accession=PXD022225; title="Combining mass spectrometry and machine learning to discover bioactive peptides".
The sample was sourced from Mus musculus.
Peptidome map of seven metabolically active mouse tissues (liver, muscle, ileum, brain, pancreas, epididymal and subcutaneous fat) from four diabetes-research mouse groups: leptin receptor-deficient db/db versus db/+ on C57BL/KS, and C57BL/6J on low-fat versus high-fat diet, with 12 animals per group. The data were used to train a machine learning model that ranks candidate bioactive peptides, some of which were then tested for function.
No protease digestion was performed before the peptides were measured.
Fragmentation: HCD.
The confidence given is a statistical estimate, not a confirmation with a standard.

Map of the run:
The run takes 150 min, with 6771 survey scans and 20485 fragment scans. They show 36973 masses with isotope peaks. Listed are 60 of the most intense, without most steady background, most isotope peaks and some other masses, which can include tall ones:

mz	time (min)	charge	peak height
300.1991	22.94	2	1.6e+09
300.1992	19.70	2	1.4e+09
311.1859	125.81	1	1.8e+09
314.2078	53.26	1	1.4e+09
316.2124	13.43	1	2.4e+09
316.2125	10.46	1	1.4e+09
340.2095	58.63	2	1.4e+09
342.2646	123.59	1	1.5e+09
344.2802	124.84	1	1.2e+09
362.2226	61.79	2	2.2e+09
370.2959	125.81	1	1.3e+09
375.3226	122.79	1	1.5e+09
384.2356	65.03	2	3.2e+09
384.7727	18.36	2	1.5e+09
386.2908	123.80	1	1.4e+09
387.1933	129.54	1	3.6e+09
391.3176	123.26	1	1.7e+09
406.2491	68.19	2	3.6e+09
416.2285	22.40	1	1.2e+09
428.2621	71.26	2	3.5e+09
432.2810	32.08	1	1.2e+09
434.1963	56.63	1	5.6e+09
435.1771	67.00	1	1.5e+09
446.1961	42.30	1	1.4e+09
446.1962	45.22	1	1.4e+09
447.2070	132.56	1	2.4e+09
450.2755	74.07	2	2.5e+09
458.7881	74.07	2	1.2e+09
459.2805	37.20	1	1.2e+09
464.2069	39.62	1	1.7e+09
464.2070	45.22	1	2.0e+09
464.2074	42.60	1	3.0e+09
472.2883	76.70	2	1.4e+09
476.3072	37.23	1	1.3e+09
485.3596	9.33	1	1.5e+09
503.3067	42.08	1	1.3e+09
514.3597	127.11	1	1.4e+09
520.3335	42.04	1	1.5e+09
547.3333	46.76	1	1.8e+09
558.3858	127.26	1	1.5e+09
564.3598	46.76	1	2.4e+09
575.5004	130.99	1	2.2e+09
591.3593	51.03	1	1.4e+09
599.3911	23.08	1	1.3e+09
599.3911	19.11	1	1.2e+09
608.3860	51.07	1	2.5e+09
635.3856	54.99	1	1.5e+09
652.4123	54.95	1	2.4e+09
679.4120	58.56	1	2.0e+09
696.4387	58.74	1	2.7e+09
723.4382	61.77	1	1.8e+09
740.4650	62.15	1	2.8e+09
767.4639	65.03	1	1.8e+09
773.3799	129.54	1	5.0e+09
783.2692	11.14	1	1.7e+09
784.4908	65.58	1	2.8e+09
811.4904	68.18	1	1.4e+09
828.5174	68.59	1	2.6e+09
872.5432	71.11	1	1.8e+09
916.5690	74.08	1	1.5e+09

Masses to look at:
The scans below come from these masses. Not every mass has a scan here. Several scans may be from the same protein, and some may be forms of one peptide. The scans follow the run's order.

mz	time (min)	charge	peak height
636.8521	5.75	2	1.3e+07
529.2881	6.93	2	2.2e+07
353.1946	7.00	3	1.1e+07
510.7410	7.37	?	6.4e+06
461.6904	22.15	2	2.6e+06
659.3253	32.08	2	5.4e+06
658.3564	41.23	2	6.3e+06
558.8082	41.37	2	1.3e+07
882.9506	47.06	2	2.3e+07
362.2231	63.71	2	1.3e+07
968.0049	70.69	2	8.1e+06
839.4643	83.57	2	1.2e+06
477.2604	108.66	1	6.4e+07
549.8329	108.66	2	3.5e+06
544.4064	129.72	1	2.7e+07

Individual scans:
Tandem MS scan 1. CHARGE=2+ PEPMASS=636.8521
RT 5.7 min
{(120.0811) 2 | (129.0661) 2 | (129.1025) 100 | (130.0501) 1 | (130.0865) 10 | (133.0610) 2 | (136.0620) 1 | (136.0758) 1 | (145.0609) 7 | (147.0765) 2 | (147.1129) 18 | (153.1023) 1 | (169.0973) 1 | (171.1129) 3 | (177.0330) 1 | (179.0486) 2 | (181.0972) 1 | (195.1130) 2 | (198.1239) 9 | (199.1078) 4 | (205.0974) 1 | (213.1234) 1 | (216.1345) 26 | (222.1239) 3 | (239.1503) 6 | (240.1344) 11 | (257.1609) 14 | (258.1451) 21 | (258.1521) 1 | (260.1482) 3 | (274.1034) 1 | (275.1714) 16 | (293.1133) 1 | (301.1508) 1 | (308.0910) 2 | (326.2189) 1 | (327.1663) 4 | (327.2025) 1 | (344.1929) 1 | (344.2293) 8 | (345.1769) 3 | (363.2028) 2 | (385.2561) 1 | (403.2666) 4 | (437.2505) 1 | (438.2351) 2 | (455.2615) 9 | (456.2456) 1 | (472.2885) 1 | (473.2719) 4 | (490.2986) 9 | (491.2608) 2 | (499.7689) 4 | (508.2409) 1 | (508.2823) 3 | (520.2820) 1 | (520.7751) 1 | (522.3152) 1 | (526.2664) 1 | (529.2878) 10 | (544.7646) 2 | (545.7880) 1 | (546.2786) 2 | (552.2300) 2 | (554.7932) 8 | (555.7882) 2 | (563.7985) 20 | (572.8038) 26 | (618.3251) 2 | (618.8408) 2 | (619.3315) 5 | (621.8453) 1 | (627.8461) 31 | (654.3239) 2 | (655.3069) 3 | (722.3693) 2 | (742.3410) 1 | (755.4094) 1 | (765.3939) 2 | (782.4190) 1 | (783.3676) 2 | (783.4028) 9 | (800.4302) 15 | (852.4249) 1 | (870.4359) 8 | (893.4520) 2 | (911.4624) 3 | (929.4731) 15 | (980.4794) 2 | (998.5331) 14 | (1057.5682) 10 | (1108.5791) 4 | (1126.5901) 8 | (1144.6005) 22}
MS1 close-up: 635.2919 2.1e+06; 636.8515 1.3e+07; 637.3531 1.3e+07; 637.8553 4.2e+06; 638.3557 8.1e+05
Peaks accounted for: 147.1129 = y1, 275.1714 = y2, 403.2666 = y3, 490.2986 = y4, 800.4302 = y6, 929.4731 = y7, 1057.5682 = y8, 529.2878 = y8^2, 1144.6005 = y9, 572.8038 = y9^2, 216.1345 = b2, 344.2293 = b3, 473.2719 = b4, 783.4028 = b6, 870.4359 = b7, 998.5331 = b8, 499.7689 = b8^2, 1126.5901 = b9, 563.7985 = b9^2, 129.1025 = y1-H2O, 130.0865 = y1-NH3, 257.1609 = y2-H2O, 258.1451 = y2-NH3, 385.2561 = y3-H2O, 472.2885 = y4-H2O, 782.4190 = y6-H2O, 911.4624 = y7-H2O, 520.2820 = y8-H2O^2, 520.7751 = y8-NH3^2, 198.1239 = b2-H2O, 199.1078 = b2-NH3, 326.2189 = b3-H2O, 327.2025 = b3-NH3, 455.2615 = b4-H2O, 456.2456 = b4-NH3, 618.3251 = b5-H2O, 765.3939 = b6-H2O, 852.4249 = b7-H2O, 491.2608 = b8-NH3^2, 1108.5791 = b9-H2O, 554.7932 = b9-H2O^2, 755.4094 = a6, 627.8461 = parent-H2O^2, 293.1133 = int(EY), 327.1663 = int(SKE-H2O), 344.1929 = int(SKQ), 345.1769 = int(SKE), 363.2028 = int(FSK), 508.2409 = int(SKEY), 526.2664 = int(YFSK), 120.0811 = imm. F, 136.0758 = imm. Y
Proposed peptide: KSKEYFSKQK, confident
Source protein: Peroxiredoxin-1 (Prdx1, P35700)

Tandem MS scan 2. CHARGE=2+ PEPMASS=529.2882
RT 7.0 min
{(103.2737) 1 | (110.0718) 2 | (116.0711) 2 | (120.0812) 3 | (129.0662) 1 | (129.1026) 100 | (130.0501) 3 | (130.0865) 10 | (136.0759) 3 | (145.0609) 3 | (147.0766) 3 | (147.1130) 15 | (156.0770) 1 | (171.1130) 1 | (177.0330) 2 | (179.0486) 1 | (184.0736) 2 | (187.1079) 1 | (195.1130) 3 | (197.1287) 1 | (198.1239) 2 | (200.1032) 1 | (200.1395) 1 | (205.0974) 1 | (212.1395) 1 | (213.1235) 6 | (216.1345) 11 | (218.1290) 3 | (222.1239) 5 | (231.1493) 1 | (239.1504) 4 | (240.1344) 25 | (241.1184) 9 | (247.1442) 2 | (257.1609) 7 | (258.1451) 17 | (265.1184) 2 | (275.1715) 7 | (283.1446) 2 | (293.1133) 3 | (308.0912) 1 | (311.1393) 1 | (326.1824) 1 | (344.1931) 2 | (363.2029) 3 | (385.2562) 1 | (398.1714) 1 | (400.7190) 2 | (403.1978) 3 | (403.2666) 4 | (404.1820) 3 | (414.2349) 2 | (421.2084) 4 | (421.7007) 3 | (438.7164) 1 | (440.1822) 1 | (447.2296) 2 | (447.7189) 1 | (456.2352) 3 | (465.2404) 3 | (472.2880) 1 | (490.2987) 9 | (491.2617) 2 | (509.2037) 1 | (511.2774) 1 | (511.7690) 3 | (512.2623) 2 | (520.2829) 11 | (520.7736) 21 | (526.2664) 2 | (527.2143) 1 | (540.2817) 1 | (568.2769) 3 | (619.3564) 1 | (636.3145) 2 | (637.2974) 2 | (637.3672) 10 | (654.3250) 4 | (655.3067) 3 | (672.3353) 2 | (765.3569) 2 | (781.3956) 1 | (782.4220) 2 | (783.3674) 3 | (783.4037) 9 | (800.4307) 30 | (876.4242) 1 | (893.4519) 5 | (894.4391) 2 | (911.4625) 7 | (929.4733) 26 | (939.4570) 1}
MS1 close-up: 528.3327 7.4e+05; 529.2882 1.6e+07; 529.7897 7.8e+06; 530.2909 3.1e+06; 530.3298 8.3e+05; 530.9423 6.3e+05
Against scan 1, the neutral mass is about 215.13 Da lighter. Recurring here: scan 1's y1, y2, y3, y4, y6 and y7. Shifted by that mass: that scan's b4 to 258.1451 (b2 here), b6 to 568.2769 (b4 here), b7 to 655.3067 (b5 here), b8 to 783.4037 (b6 here), b9 to 911.4625 (b7 here).
Peaks accounted for: 147.1130 = y1, 275.1715 = y2, 403.2666 = y3, 490.2987 = y4, 637.3672 = y5, 800.4307 = y6, 400.7190 = y6^2, 929.4733 = y7, 465.2404 = y7^2, 258.1451 = b2, 421.2084 = b3, 568.2769 = b4, 655.3067 = b5, 783.4037 = b6, 911.4625 = b7, 456.2352 = b7^2, 129.1026 = y1-H2O, 130.0865 = y1-NH3, 257.1609 = y2-H2O, 385.2562 = y3-H2O, 472.2880 = y4-H2O, 619.3564 = y5-H2O, 782.4220 = y6-H2O, 240.1344 = b2-H2O, 241.1184 = b2-NH3, 403.1978 = b3-H2O, 404.1820 = b3-NH3, 637.2974 = b5-H2O, 893.4519 = b7-H2O, 894.4391 = b7-NH3, 447.2296 = b7-H2O^2, 447.7189 = b7-NH3^2, 540.2817 = a4, 520.2829 = parent-H2O^2, 520.7736 = parent-NH3^2, 198.1239 = int(SK-H2O), 216.1345 = int(SK), 265.1184 = int(EY-CO), 283.1446 = int(YF-CO), 293.1133 = int(EY), 311.1393 = int(YF), 326.1824 = int(SKQ-H2O), 344.1931 = int(SKQ), 363.2029 = int(FSK), 398.1714 = int(YFS), 440.1822 = int(EYF), 491.2617 = int(FSKQ), 526.2664 = int(YFSK), 527.2143 = int(EYFS), 120.0812 = imm. F, 136.0759 = imm. Y
Proposed peptide: KEYFSKQK, confident
Source protein: Peroxiredoxin-1 (Prdx1, P35700)

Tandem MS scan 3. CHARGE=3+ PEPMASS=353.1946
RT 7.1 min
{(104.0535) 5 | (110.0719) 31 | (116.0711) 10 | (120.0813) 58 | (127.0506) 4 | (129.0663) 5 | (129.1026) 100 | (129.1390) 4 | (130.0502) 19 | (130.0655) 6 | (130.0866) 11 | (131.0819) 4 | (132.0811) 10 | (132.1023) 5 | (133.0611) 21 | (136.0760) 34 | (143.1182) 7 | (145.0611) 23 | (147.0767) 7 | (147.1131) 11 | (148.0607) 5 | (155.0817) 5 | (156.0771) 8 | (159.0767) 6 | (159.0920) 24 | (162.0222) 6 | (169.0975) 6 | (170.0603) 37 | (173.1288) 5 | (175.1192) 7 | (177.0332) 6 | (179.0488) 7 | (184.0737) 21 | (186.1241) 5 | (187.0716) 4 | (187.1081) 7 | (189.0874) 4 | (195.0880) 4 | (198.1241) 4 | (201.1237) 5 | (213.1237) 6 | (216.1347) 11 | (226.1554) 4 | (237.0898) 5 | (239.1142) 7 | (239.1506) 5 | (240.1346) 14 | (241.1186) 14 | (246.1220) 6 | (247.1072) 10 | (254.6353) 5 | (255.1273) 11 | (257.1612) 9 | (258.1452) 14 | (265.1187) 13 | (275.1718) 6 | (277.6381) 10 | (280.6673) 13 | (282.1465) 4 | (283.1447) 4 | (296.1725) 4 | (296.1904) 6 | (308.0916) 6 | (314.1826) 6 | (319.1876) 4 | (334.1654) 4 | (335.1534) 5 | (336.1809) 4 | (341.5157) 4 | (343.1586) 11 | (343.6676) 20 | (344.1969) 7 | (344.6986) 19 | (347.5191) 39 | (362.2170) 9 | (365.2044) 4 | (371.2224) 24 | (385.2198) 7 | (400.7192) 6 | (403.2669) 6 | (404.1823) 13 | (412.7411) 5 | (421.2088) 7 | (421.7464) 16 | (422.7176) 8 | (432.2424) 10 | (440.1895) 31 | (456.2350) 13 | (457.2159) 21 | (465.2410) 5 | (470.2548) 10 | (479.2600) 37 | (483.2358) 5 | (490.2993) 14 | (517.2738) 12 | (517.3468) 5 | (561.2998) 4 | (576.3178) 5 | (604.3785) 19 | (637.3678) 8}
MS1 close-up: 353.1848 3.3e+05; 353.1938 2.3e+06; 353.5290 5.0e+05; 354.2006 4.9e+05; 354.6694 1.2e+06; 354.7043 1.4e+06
The same neutral mass as scan 2, in a different charge state and at about the same time. Recurring here: that scan's b7^2, y1, y2, y3, y4, y5, y6^2 and y7^2.
Peaks accounted for: 147.1131 = y1, 275.1718 = y2, 403.2669 = y3, 490.2993 = y4, 637.3678 = y5, 319.1876 = y5^2, 400.7192 = y6^2, 465.2410 = y7^2, 258.1452 = b2, 421.2088 = b3, 456.2350 = b7^2, 129.1026 = y1-H2O, 130.0866 = y1-NH3, 257.1612 = y2-H2O, 240.1346 = b2-H2O, 241.1186 = b2-NH3, 404.1823 = b3-NH3, 347.5191 = parent-NH3^3, 120.0813 = imm. F, 136.0760 = imm. Y
Proposed peptide: KEYFSKQK, confident
Source protein: Peroxiredoxin-1 (Prdx1, P35700)

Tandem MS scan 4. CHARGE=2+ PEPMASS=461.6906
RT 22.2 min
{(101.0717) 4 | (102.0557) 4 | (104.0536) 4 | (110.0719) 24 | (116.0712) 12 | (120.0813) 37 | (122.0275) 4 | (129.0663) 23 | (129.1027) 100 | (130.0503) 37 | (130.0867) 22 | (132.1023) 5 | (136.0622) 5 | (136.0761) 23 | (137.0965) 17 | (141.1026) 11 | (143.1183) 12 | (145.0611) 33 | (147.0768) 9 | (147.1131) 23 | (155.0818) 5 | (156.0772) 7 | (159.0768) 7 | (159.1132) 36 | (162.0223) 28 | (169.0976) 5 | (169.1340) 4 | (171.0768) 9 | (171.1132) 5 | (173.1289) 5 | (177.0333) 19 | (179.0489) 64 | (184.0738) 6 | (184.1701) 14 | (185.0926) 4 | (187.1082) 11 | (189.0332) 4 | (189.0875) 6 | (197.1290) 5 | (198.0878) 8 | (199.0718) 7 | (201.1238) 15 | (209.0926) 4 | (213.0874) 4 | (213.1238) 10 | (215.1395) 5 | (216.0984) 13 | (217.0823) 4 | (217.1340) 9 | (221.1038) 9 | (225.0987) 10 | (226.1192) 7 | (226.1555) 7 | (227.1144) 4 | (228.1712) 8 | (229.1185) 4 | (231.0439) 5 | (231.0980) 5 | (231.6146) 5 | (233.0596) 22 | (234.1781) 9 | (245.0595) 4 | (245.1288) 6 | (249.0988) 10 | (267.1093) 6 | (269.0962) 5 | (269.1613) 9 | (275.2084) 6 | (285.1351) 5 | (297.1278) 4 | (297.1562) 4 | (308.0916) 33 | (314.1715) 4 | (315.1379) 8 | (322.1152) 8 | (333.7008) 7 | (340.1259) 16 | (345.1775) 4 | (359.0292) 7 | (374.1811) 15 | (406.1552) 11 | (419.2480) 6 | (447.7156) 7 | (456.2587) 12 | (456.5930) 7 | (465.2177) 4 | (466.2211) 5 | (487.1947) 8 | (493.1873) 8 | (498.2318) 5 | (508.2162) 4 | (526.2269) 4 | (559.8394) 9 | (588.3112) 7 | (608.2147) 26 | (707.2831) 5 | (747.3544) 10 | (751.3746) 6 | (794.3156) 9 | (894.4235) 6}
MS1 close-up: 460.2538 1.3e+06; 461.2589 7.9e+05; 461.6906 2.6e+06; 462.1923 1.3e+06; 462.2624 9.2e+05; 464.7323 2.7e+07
Peaks accounted for: 122.0275 = y1, 269.0962 = y2, 406.1552 = y3, 493.1873 = y4, 608.2147 = y5, 707.2831 = y6, 794.3156 = y7, 129.0663 = b2, 216.0984 = b3, 198.0878 = b3-H2O, 297.1562 = b4-H2O, 101.0717 = a2, 110.0719 = imm. H, 120.0813 = imm. F
Proposed peptide: GASVDSHFC, confident
Source protein: Peroxiredoxin-1 (Prdx1, P35700)

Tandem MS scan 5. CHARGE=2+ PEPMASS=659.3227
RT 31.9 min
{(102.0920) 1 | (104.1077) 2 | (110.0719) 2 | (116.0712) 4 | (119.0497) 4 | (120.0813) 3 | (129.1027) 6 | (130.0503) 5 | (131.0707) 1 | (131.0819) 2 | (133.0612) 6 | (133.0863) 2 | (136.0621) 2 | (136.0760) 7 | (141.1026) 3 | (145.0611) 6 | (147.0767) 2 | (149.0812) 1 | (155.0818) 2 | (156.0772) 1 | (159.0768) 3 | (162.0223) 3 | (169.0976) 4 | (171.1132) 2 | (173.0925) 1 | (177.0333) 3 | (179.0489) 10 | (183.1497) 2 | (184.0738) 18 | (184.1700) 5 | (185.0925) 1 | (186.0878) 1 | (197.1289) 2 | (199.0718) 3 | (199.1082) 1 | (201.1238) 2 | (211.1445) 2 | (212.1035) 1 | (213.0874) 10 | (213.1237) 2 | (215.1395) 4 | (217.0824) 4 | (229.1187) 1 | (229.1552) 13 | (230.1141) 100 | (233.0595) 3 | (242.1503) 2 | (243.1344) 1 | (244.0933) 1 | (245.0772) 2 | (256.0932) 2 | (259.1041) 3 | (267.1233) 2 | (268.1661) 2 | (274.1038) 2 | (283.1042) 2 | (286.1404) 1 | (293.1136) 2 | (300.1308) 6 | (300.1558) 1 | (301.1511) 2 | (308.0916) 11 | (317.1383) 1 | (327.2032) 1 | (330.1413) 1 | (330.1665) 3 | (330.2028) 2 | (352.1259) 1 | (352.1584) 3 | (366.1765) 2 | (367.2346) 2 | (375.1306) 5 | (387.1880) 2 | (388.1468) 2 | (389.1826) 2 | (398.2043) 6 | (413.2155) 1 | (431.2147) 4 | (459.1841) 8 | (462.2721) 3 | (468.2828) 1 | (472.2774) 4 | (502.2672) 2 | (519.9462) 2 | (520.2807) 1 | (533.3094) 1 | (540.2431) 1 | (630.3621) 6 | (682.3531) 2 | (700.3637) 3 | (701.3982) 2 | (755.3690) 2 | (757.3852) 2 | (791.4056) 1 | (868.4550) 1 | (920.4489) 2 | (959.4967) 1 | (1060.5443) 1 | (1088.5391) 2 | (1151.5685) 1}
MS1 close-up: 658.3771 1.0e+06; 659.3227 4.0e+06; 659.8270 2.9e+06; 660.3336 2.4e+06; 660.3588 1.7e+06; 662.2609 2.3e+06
Peaks accounted for: 133.0612 = y1, 230.1141 = y2, 301.1511 = y3, 398.2043 = y4, 130.0503 = b1, 217.0824 = b2, 274.1038 = b3, 388.1468 = b4, 459.1841 = b5, 700.3637 = b7, 757.3852 = b8, 920.4489 = b9, 1088.5391 = b11, 212.1035 = y2-H2O, 213.0874 = y2-NH3, 199.0718 = b2-H2O, 256.0932 = b3-H2O, 682.3531 = b7-H2O, 1060.5443 = a11, 141.1026 = int(PA-CO), 145.0611 = int(SG), 169.0976 = int(PA), 171.1132 = int(IG), 186.0878 = int(NA), 259.1041 = int(SGN), 330.1413 = int(SGNA), 389.1826 = int(GYPA), 462.2721 = int(KIGY), 136.0760 = imm. Y
Proposed peptide: [Acetyl]-SSGNAKIGYPAPN, fairly confident
Source protein: Peroxiredoxin-1 (Prdx1, P35700)

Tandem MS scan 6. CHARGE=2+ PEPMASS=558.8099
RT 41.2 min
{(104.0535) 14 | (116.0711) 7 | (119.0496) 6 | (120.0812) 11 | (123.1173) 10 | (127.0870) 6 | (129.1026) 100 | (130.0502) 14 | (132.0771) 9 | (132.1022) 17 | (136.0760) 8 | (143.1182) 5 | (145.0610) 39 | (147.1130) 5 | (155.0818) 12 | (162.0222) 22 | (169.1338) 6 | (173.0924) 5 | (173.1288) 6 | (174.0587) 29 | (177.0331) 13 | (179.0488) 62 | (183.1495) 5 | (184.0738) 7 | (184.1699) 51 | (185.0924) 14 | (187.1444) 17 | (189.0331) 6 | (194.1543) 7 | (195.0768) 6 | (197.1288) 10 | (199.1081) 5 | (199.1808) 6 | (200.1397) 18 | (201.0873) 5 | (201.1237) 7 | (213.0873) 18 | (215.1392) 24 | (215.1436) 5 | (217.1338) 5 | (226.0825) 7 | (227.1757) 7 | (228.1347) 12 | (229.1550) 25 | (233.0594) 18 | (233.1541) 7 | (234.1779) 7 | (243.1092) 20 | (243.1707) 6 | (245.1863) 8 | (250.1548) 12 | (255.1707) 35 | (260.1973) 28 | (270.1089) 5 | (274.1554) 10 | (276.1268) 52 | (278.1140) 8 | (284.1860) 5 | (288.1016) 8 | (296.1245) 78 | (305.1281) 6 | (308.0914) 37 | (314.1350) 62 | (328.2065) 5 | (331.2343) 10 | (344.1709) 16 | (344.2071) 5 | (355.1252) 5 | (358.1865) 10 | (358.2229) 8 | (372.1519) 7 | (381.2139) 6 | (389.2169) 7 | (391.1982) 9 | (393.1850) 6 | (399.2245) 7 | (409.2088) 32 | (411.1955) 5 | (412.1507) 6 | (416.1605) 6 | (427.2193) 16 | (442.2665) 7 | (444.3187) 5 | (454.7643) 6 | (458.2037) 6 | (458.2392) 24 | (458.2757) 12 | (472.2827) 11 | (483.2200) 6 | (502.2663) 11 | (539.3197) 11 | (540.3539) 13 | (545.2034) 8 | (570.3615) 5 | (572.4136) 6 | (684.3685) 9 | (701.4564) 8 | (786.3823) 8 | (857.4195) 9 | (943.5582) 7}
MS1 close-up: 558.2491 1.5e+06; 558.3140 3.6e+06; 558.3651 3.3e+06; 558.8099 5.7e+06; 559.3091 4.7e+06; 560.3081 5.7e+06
Peaks accounted for: 132.1022 = y1, 260.1973 = y2, 331.2343 = y3, 444.3187 = y4, 572.4136 = y5, 701.4564 = y6, 943.5582 = y8, 472.2827 = y8^2, 174.0587 = b1, 288.1016 = b2, 416.1605 = b3, 545.2034 = b4, 786.3823 = b6, 857.4195 = b7, 243.1707 = y2-NH3, 104.0535 = imm. M
Proposed peptide: [Acetyl]-MNQEKLAKL, fairly confident
Source protein: Transcription factor BTF3 (Btf3, Q64152) (or a close relative)

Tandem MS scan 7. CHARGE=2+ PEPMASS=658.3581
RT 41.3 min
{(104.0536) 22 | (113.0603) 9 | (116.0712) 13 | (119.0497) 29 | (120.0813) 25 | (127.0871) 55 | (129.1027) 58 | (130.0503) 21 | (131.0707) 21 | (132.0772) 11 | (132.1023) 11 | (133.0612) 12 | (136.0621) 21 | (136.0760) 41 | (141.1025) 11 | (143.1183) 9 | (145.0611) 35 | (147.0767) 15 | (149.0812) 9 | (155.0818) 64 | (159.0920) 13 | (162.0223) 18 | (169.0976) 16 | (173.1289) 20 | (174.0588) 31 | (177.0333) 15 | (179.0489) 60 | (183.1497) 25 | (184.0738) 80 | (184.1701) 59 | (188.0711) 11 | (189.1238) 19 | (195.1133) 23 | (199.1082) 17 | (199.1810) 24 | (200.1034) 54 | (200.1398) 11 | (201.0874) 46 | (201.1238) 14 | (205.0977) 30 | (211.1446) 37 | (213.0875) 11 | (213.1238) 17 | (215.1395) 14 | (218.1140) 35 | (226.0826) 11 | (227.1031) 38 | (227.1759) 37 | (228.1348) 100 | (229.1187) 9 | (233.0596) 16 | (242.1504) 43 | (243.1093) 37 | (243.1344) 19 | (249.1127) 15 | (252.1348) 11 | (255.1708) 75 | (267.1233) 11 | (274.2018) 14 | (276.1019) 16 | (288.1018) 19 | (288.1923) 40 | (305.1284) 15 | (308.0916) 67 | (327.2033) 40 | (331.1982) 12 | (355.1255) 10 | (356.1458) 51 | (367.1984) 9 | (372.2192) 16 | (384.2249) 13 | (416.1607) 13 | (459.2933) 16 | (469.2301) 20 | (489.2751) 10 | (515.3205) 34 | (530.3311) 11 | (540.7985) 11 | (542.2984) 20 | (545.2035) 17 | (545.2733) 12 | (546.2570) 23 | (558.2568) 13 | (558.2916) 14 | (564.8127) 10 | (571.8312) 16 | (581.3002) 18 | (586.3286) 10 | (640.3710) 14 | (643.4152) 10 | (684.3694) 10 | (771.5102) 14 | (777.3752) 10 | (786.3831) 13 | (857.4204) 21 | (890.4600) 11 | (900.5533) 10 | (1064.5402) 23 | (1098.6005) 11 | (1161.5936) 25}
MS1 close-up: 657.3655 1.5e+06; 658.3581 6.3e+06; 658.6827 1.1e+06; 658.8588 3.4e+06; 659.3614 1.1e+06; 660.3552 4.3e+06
Relative to scan 6, this peptide measures about 199.10 Da heavier. Recurring here: that scan's b1, b2, b3, b4, b6 and b7. Shifted by that mass: that scan's y1 to 331.1982 (y3 here), y2 to 459.2933 (y4 here), y3 to 530.3311 (y5 here), y4 to 643.4152 (y6 here), y5 to 771.5102 (y7 here).
Peaks accounted for: 218.1140 = y2, 331.1982 = y3, 459.2933 = y4, 530.3311 = y5, 643.4152 = y6, 771.5102 = y7, 900.5533 = y8, 571.8312 = y10^2, 174.0588 = b1, 288.1018 = b2, 416.1607 = b3, 545.2035 = b4, 786.3831 = b6, 857.4204 = b7, 1098.6005 = b9, 200.1034 = y2-H2O, 201.0874 = y2-NH3, 540.7985 = b9-H2O^2, 104.0536 = imm. M
Proposed peptide: [Acetyl]-MNQEKLAKLQA, fairly confident
Source protein: Transcription factor BTF3 (Btf3, Q64152) (or a close relative)

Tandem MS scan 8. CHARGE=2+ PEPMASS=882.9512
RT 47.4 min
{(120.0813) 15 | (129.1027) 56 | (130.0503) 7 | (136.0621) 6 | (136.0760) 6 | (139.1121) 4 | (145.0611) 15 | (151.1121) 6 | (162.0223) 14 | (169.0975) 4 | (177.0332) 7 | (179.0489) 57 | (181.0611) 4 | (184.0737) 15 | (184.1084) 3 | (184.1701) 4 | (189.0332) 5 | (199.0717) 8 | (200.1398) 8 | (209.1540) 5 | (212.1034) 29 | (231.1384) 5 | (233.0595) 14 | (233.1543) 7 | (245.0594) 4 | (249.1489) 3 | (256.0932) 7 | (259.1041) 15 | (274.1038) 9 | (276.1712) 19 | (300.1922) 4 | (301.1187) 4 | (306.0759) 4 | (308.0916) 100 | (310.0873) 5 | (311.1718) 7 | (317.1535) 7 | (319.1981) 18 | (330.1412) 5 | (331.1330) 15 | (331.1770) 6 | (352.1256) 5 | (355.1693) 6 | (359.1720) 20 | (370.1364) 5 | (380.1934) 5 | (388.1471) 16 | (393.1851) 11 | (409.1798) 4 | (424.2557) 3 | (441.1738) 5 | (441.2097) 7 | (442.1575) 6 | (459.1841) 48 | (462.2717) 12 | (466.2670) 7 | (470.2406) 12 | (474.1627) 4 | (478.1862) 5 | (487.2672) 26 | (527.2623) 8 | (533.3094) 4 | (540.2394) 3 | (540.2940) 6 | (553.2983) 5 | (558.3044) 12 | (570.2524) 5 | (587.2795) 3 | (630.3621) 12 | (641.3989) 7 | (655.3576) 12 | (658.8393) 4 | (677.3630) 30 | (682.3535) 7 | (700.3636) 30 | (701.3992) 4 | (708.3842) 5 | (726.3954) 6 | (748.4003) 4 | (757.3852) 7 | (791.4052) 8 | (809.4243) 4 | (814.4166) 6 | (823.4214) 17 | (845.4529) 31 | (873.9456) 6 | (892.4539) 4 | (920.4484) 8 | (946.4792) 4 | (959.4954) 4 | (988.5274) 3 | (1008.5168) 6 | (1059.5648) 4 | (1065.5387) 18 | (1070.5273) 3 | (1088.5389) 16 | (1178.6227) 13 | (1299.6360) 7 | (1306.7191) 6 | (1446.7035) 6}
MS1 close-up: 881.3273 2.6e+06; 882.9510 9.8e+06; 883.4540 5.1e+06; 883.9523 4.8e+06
Against scan 5, this peptide measures about 447.26 Da heavier. Shared peaks include scan 5's b1, b3, b4, b5, b7, b8, b9 and b11. Shifted by that mass: that scan's y2 to 677.3630 (y6 here), y3 to 748.4003 (y7 here), y4 to 845.4529 (y8 here).
Peaks accounted for: 319.1981 = y3, 466.2670 = y4, 677.3630 = y6, 748.4003 = y7, 845.4529 = y8, 1008.5168 = y9, 1065.5387 = y10, 1178.6227 = y11, 1306.7191 = y12, 130.0503 = b1, 274.1038 = b3, 388.1471 = b4, 459.1841 = b5, 587.2795 = b6, 700.3636 = b7, 757.3852 = b8, 920.4484 = b9, 1088.5389 = b11, 1299.6360 = b13, 1446.7035 = b14, 823.4214 = b16^2, 809.4243 = y16-H2O^2, 199.0717 = b2-H2O, 256.0932 = b3-H2O, 370.1364 = b4-H2O, 441.1738 = b5-H2O, 442.1575 = b5-NH3, 570.2524 = b6-NH3, 682.3535 = b7-H2O, 1070.5273 = b11-H2O, 814.4166 = b16-H2O^2, 892.4539 = a9, 873.9456 = parent-H2O^2, 259.1041 = int(SGN), 330.1412 = int(SGNA), 359.1720 = int(PNF), 380.1934 = int(PAPN), 462.2717 = int(KIGY), 487.2672 = int(PNFK), 527.2623 = int(PAPNF), 558.3044 = int(PNFKA), 655.3576 = int(PAPNFK), 120.0813 = imm. F, 136.0760 = imm. Y
Proposed peptide: [Acetyl]-SSGNAKIGYPAPNFKAT, confident
Source protein: Peroxiredoxin-1 (Prdx1, P35700)

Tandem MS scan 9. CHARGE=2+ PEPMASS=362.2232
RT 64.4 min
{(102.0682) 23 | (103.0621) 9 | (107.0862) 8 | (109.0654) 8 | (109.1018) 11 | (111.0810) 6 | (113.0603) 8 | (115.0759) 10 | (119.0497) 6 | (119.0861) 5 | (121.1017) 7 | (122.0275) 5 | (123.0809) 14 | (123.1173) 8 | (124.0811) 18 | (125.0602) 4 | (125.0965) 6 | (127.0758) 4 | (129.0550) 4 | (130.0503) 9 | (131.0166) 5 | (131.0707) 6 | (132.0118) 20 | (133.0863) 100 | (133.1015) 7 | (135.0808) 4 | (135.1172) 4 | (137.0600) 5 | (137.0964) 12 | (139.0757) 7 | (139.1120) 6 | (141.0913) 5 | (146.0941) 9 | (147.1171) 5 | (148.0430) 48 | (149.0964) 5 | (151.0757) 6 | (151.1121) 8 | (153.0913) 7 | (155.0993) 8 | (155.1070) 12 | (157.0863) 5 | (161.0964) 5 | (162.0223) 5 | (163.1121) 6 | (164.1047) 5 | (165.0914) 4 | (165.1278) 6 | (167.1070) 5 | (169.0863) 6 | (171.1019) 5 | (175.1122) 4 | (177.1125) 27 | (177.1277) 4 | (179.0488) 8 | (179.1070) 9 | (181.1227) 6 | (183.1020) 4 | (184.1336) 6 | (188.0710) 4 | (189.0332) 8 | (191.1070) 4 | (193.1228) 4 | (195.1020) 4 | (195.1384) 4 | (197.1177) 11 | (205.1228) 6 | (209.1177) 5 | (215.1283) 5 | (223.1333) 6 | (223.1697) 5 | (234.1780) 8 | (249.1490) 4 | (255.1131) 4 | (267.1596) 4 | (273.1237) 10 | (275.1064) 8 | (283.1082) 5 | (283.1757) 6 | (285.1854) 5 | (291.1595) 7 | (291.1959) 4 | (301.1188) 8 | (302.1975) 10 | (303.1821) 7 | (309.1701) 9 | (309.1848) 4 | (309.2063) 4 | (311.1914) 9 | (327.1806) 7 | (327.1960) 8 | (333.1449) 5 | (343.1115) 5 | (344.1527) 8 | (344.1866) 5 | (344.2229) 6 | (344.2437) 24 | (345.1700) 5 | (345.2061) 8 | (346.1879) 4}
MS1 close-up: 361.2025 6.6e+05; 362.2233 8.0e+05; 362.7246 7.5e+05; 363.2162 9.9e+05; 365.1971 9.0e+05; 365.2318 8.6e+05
Peaks accounted for: no assignments
Proposed peptide: unknown

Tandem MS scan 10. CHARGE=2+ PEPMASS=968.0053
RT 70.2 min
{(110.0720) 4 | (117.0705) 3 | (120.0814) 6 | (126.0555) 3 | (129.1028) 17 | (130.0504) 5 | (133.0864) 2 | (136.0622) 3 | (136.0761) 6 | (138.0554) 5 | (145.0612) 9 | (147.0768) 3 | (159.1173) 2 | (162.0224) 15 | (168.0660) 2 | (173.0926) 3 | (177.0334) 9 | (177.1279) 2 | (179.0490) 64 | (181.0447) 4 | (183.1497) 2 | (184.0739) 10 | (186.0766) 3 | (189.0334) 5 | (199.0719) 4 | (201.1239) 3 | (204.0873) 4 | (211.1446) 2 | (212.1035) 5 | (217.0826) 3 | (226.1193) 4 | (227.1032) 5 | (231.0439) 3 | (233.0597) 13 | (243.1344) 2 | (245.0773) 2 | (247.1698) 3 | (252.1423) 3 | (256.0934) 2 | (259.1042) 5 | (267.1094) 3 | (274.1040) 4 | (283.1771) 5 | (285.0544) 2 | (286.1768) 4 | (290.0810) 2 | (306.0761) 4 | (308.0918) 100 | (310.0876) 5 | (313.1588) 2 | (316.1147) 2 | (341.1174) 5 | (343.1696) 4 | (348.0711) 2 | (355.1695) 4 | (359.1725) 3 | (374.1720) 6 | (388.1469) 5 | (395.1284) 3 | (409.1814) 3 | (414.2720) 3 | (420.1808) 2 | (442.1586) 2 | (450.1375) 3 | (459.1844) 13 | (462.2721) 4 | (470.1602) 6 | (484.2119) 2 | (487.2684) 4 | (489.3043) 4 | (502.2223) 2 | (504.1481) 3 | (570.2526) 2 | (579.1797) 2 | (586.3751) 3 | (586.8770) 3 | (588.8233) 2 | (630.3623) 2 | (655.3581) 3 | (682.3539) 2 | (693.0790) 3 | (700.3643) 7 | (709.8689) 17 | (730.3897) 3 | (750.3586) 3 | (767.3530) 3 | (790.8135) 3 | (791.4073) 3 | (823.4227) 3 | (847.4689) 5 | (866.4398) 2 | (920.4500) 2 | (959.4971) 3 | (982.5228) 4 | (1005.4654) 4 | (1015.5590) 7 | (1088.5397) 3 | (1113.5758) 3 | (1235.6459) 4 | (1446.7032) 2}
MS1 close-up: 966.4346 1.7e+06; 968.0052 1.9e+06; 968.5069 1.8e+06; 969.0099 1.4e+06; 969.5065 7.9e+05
Against scan 8, this peptide measures about 170.11 Da heavier. Recurring here: that scan's b3, b4, b5, b7, b9, b11, b14 and b16^2. Moved by the same mass: scan 8's y3 to 489.3043 (y5 here), y6 to 847.4689 (y8 here), y8 to 1015.5590 (y10 here), y10 to 1235.6459 (y12 here).
Peaks accounted for: 489.3043 = y5, 847.4689 = y8, 1015.5590 = y10, 1235.6459 = y12, 130.0504 = b1, 217.0826 = b2, 274.1040 = b3, 388.1469 = b4, 459.1844 = b5, 700.3643 = b7, 920.4500 = b9, 1088.5397 = b11, 1446.7032 = b14, 823.4227 = b16^2, 199.0719 = b2-H2O, 256.0934 = b3-H2O, 442.1586 = b5-NH3, 570.2526 = b6-NH3, 682.3539 = b7-H2O, 959.4971 = parent-NH3^2, 120.0814 = imm. F, 136.0761 = imm. Y
Proposed peptide: [Acetyl]-SSGNAKIGYPAPNFKATAV, confident
Source protein: Peroxiredoxin-1 (Prdx1, P35700)

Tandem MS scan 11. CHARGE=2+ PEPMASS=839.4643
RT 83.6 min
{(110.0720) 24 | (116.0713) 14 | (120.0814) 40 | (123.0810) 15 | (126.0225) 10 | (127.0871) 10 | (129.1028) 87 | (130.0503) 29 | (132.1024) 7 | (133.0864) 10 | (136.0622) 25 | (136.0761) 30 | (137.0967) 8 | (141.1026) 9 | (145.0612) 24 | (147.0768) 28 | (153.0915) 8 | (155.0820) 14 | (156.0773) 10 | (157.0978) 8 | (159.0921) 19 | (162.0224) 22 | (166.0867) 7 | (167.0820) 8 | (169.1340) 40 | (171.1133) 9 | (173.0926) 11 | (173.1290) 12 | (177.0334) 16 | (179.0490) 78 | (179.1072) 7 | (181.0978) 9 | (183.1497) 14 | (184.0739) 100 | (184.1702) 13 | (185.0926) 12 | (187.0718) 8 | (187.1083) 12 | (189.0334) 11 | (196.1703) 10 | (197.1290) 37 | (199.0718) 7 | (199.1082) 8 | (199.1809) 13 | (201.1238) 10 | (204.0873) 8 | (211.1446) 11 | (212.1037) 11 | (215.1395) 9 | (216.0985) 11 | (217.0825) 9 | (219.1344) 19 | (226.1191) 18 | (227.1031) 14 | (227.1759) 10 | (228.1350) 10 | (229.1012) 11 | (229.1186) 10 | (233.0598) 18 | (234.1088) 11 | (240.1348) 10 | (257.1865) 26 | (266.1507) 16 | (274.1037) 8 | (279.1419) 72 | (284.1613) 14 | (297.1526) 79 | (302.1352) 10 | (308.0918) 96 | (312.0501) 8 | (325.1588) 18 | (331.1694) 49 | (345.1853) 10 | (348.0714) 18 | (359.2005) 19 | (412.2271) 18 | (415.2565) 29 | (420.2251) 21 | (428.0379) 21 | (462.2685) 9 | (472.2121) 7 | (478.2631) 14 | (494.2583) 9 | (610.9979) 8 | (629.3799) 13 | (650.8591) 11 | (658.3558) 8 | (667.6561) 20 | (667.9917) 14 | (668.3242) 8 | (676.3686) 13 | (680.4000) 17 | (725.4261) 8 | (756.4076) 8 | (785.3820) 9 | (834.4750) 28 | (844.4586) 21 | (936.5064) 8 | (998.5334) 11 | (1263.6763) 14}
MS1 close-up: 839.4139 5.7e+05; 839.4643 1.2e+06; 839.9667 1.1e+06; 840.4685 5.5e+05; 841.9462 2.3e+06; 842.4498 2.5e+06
Peaks accounted for: 132.1024 = y1, 219.1344 = y2, 415.2565 = y4, 680.4000 = y7, 834.4750 = y9, 185.0926 = b2, 676.3686 = b7, 844.4586 = b9, 998.5334 = b11, 1263.6763 = b14, 201.1238 = y2-H2O, 167.0820 = b2-H2O, 658.3558 = b7-H2O, 157.0978 = a2
Proposed peptide: SPPPPSLPAPGPPAPVSL, fairly confident
Source protein: Uncharacterized protein C6orf132 homolog (Q91Z58)

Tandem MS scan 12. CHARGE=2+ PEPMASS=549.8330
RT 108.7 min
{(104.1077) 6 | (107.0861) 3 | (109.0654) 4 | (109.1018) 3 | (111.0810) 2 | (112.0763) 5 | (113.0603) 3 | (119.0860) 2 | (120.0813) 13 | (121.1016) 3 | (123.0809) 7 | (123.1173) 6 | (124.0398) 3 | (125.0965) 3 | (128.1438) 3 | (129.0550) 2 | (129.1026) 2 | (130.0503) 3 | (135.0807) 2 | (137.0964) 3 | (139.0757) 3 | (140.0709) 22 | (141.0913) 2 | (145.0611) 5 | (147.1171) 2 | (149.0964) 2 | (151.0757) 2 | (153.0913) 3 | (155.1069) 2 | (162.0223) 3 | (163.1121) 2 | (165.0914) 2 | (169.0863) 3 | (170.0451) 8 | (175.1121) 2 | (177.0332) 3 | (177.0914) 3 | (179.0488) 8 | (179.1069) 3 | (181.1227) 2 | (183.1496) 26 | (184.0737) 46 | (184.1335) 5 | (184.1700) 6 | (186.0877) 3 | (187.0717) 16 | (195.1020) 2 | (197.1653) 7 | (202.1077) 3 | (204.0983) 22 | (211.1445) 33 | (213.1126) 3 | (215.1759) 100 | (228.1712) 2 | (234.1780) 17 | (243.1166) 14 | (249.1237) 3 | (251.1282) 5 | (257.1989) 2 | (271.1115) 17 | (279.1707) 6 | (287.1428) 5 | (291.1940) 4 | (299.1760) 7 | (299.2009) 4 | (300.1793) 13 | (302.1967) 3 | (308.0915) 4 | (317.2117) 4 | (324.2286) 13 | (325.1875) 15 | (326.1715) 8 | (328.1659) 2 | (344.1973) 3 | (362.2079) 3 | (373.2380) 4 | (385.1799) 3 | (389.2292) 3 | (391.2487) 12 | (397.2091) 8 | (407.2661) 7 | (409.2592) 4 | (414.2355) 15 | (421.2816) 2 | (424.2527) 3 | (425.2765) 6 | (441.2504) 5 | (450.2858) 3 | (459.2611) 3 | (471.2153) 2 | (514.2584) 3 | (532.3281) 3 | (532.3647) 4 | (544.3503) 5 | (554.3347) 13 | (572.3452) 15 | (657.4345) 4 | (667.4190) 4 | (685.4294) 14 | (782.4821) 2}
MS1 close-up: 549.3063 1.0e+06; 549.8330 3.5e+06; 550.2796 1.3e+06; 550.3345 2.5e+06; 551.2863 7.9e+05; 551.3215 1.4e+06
Peaks accounted for: 204.0983 = y2, 414.2355 = y4, 211.1445 = b2, 324.2286 = b3, 425.2765 = b4, 572.3452 = b5, 685.4294 = b6, 782.4821 = b7, 186.0877 = y2-H2O, 187.0717 = y2-NH3, 397.2091 = y4-NH3, 407.2661 = b4-H2O, 554.3347 = b5-H2O, 667.4190 = b6-H2O, 183.1496 = a2, 544.3503 = a5, 657.4345 = a6, 325.1875 = int(PLN), 344.1973 = int(LTF-H2O), 362.2079 = int(LTF), 459.2611 = int(TFIP), 120.0813 = imm. F
Proposed peptide: PLLTFIPLNA, confident
Source protein: Uncharacterized protein C6orf132 homolog (Q91Z58)

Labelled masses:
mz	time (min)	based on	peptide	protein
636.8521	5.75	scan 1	KSKEYFSKQK	Prdx1
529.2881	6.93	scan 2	KEYFSKQK	Prdx1
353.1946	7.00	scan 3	KEYFSKQK	Prdx1
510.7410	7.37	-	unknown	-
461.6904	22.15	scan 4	GASVDSHFC	Prdx1
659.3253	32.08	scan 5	[Acetyl]-SSGNAKIGYPAPN	Prdx1
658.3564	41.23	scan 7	[Acetyl]-MNQEKLAKLQA	Btf3 (or a close relative)
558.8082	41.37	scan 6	[Acetyl]-MNQEKLAKL	Btf3 (or a close relative)
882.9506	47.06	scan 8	[Acetyl]-SSGNAKIGYPAPNFKAT	Prdx1
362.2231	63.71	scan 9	unknown	-
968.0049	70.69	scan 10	[Acetyl]-SSGNAKIGYPAPNFKATAV	Prdx1
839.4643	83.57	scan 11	SPPPPSLPAPGPPAPVSL	Uncharacterized protein C6orf132 homolog (Q91Z58)
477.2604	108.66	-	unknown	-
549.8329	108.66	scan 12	PLLTFIPLNA	Uncharacterized protein C6orf132 homolog (Q91Z58)
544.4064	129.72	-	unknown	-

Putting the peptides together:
- Scans 1, 2, 3, 4, 5, 8 and 10: 6 peptides of Peroxiredoxin-1 (Prdx1, P35700). These scans cover residues 2-20, 75-83 and 190-199 of its 199 residues.
- Scans 6 and 7: 2 peptides of Transcription factor BTF3 (Btf3, Q64152). These scans cover residues 48-58 of its 204 residues. Each could also come from a close relative.
- Scans 11 and 12: 2 peptides of Uncharacterized protein C6orf132 homolog (Q91Z58). These scans cover residues 77-86 and 220-237 of its 1206 residues.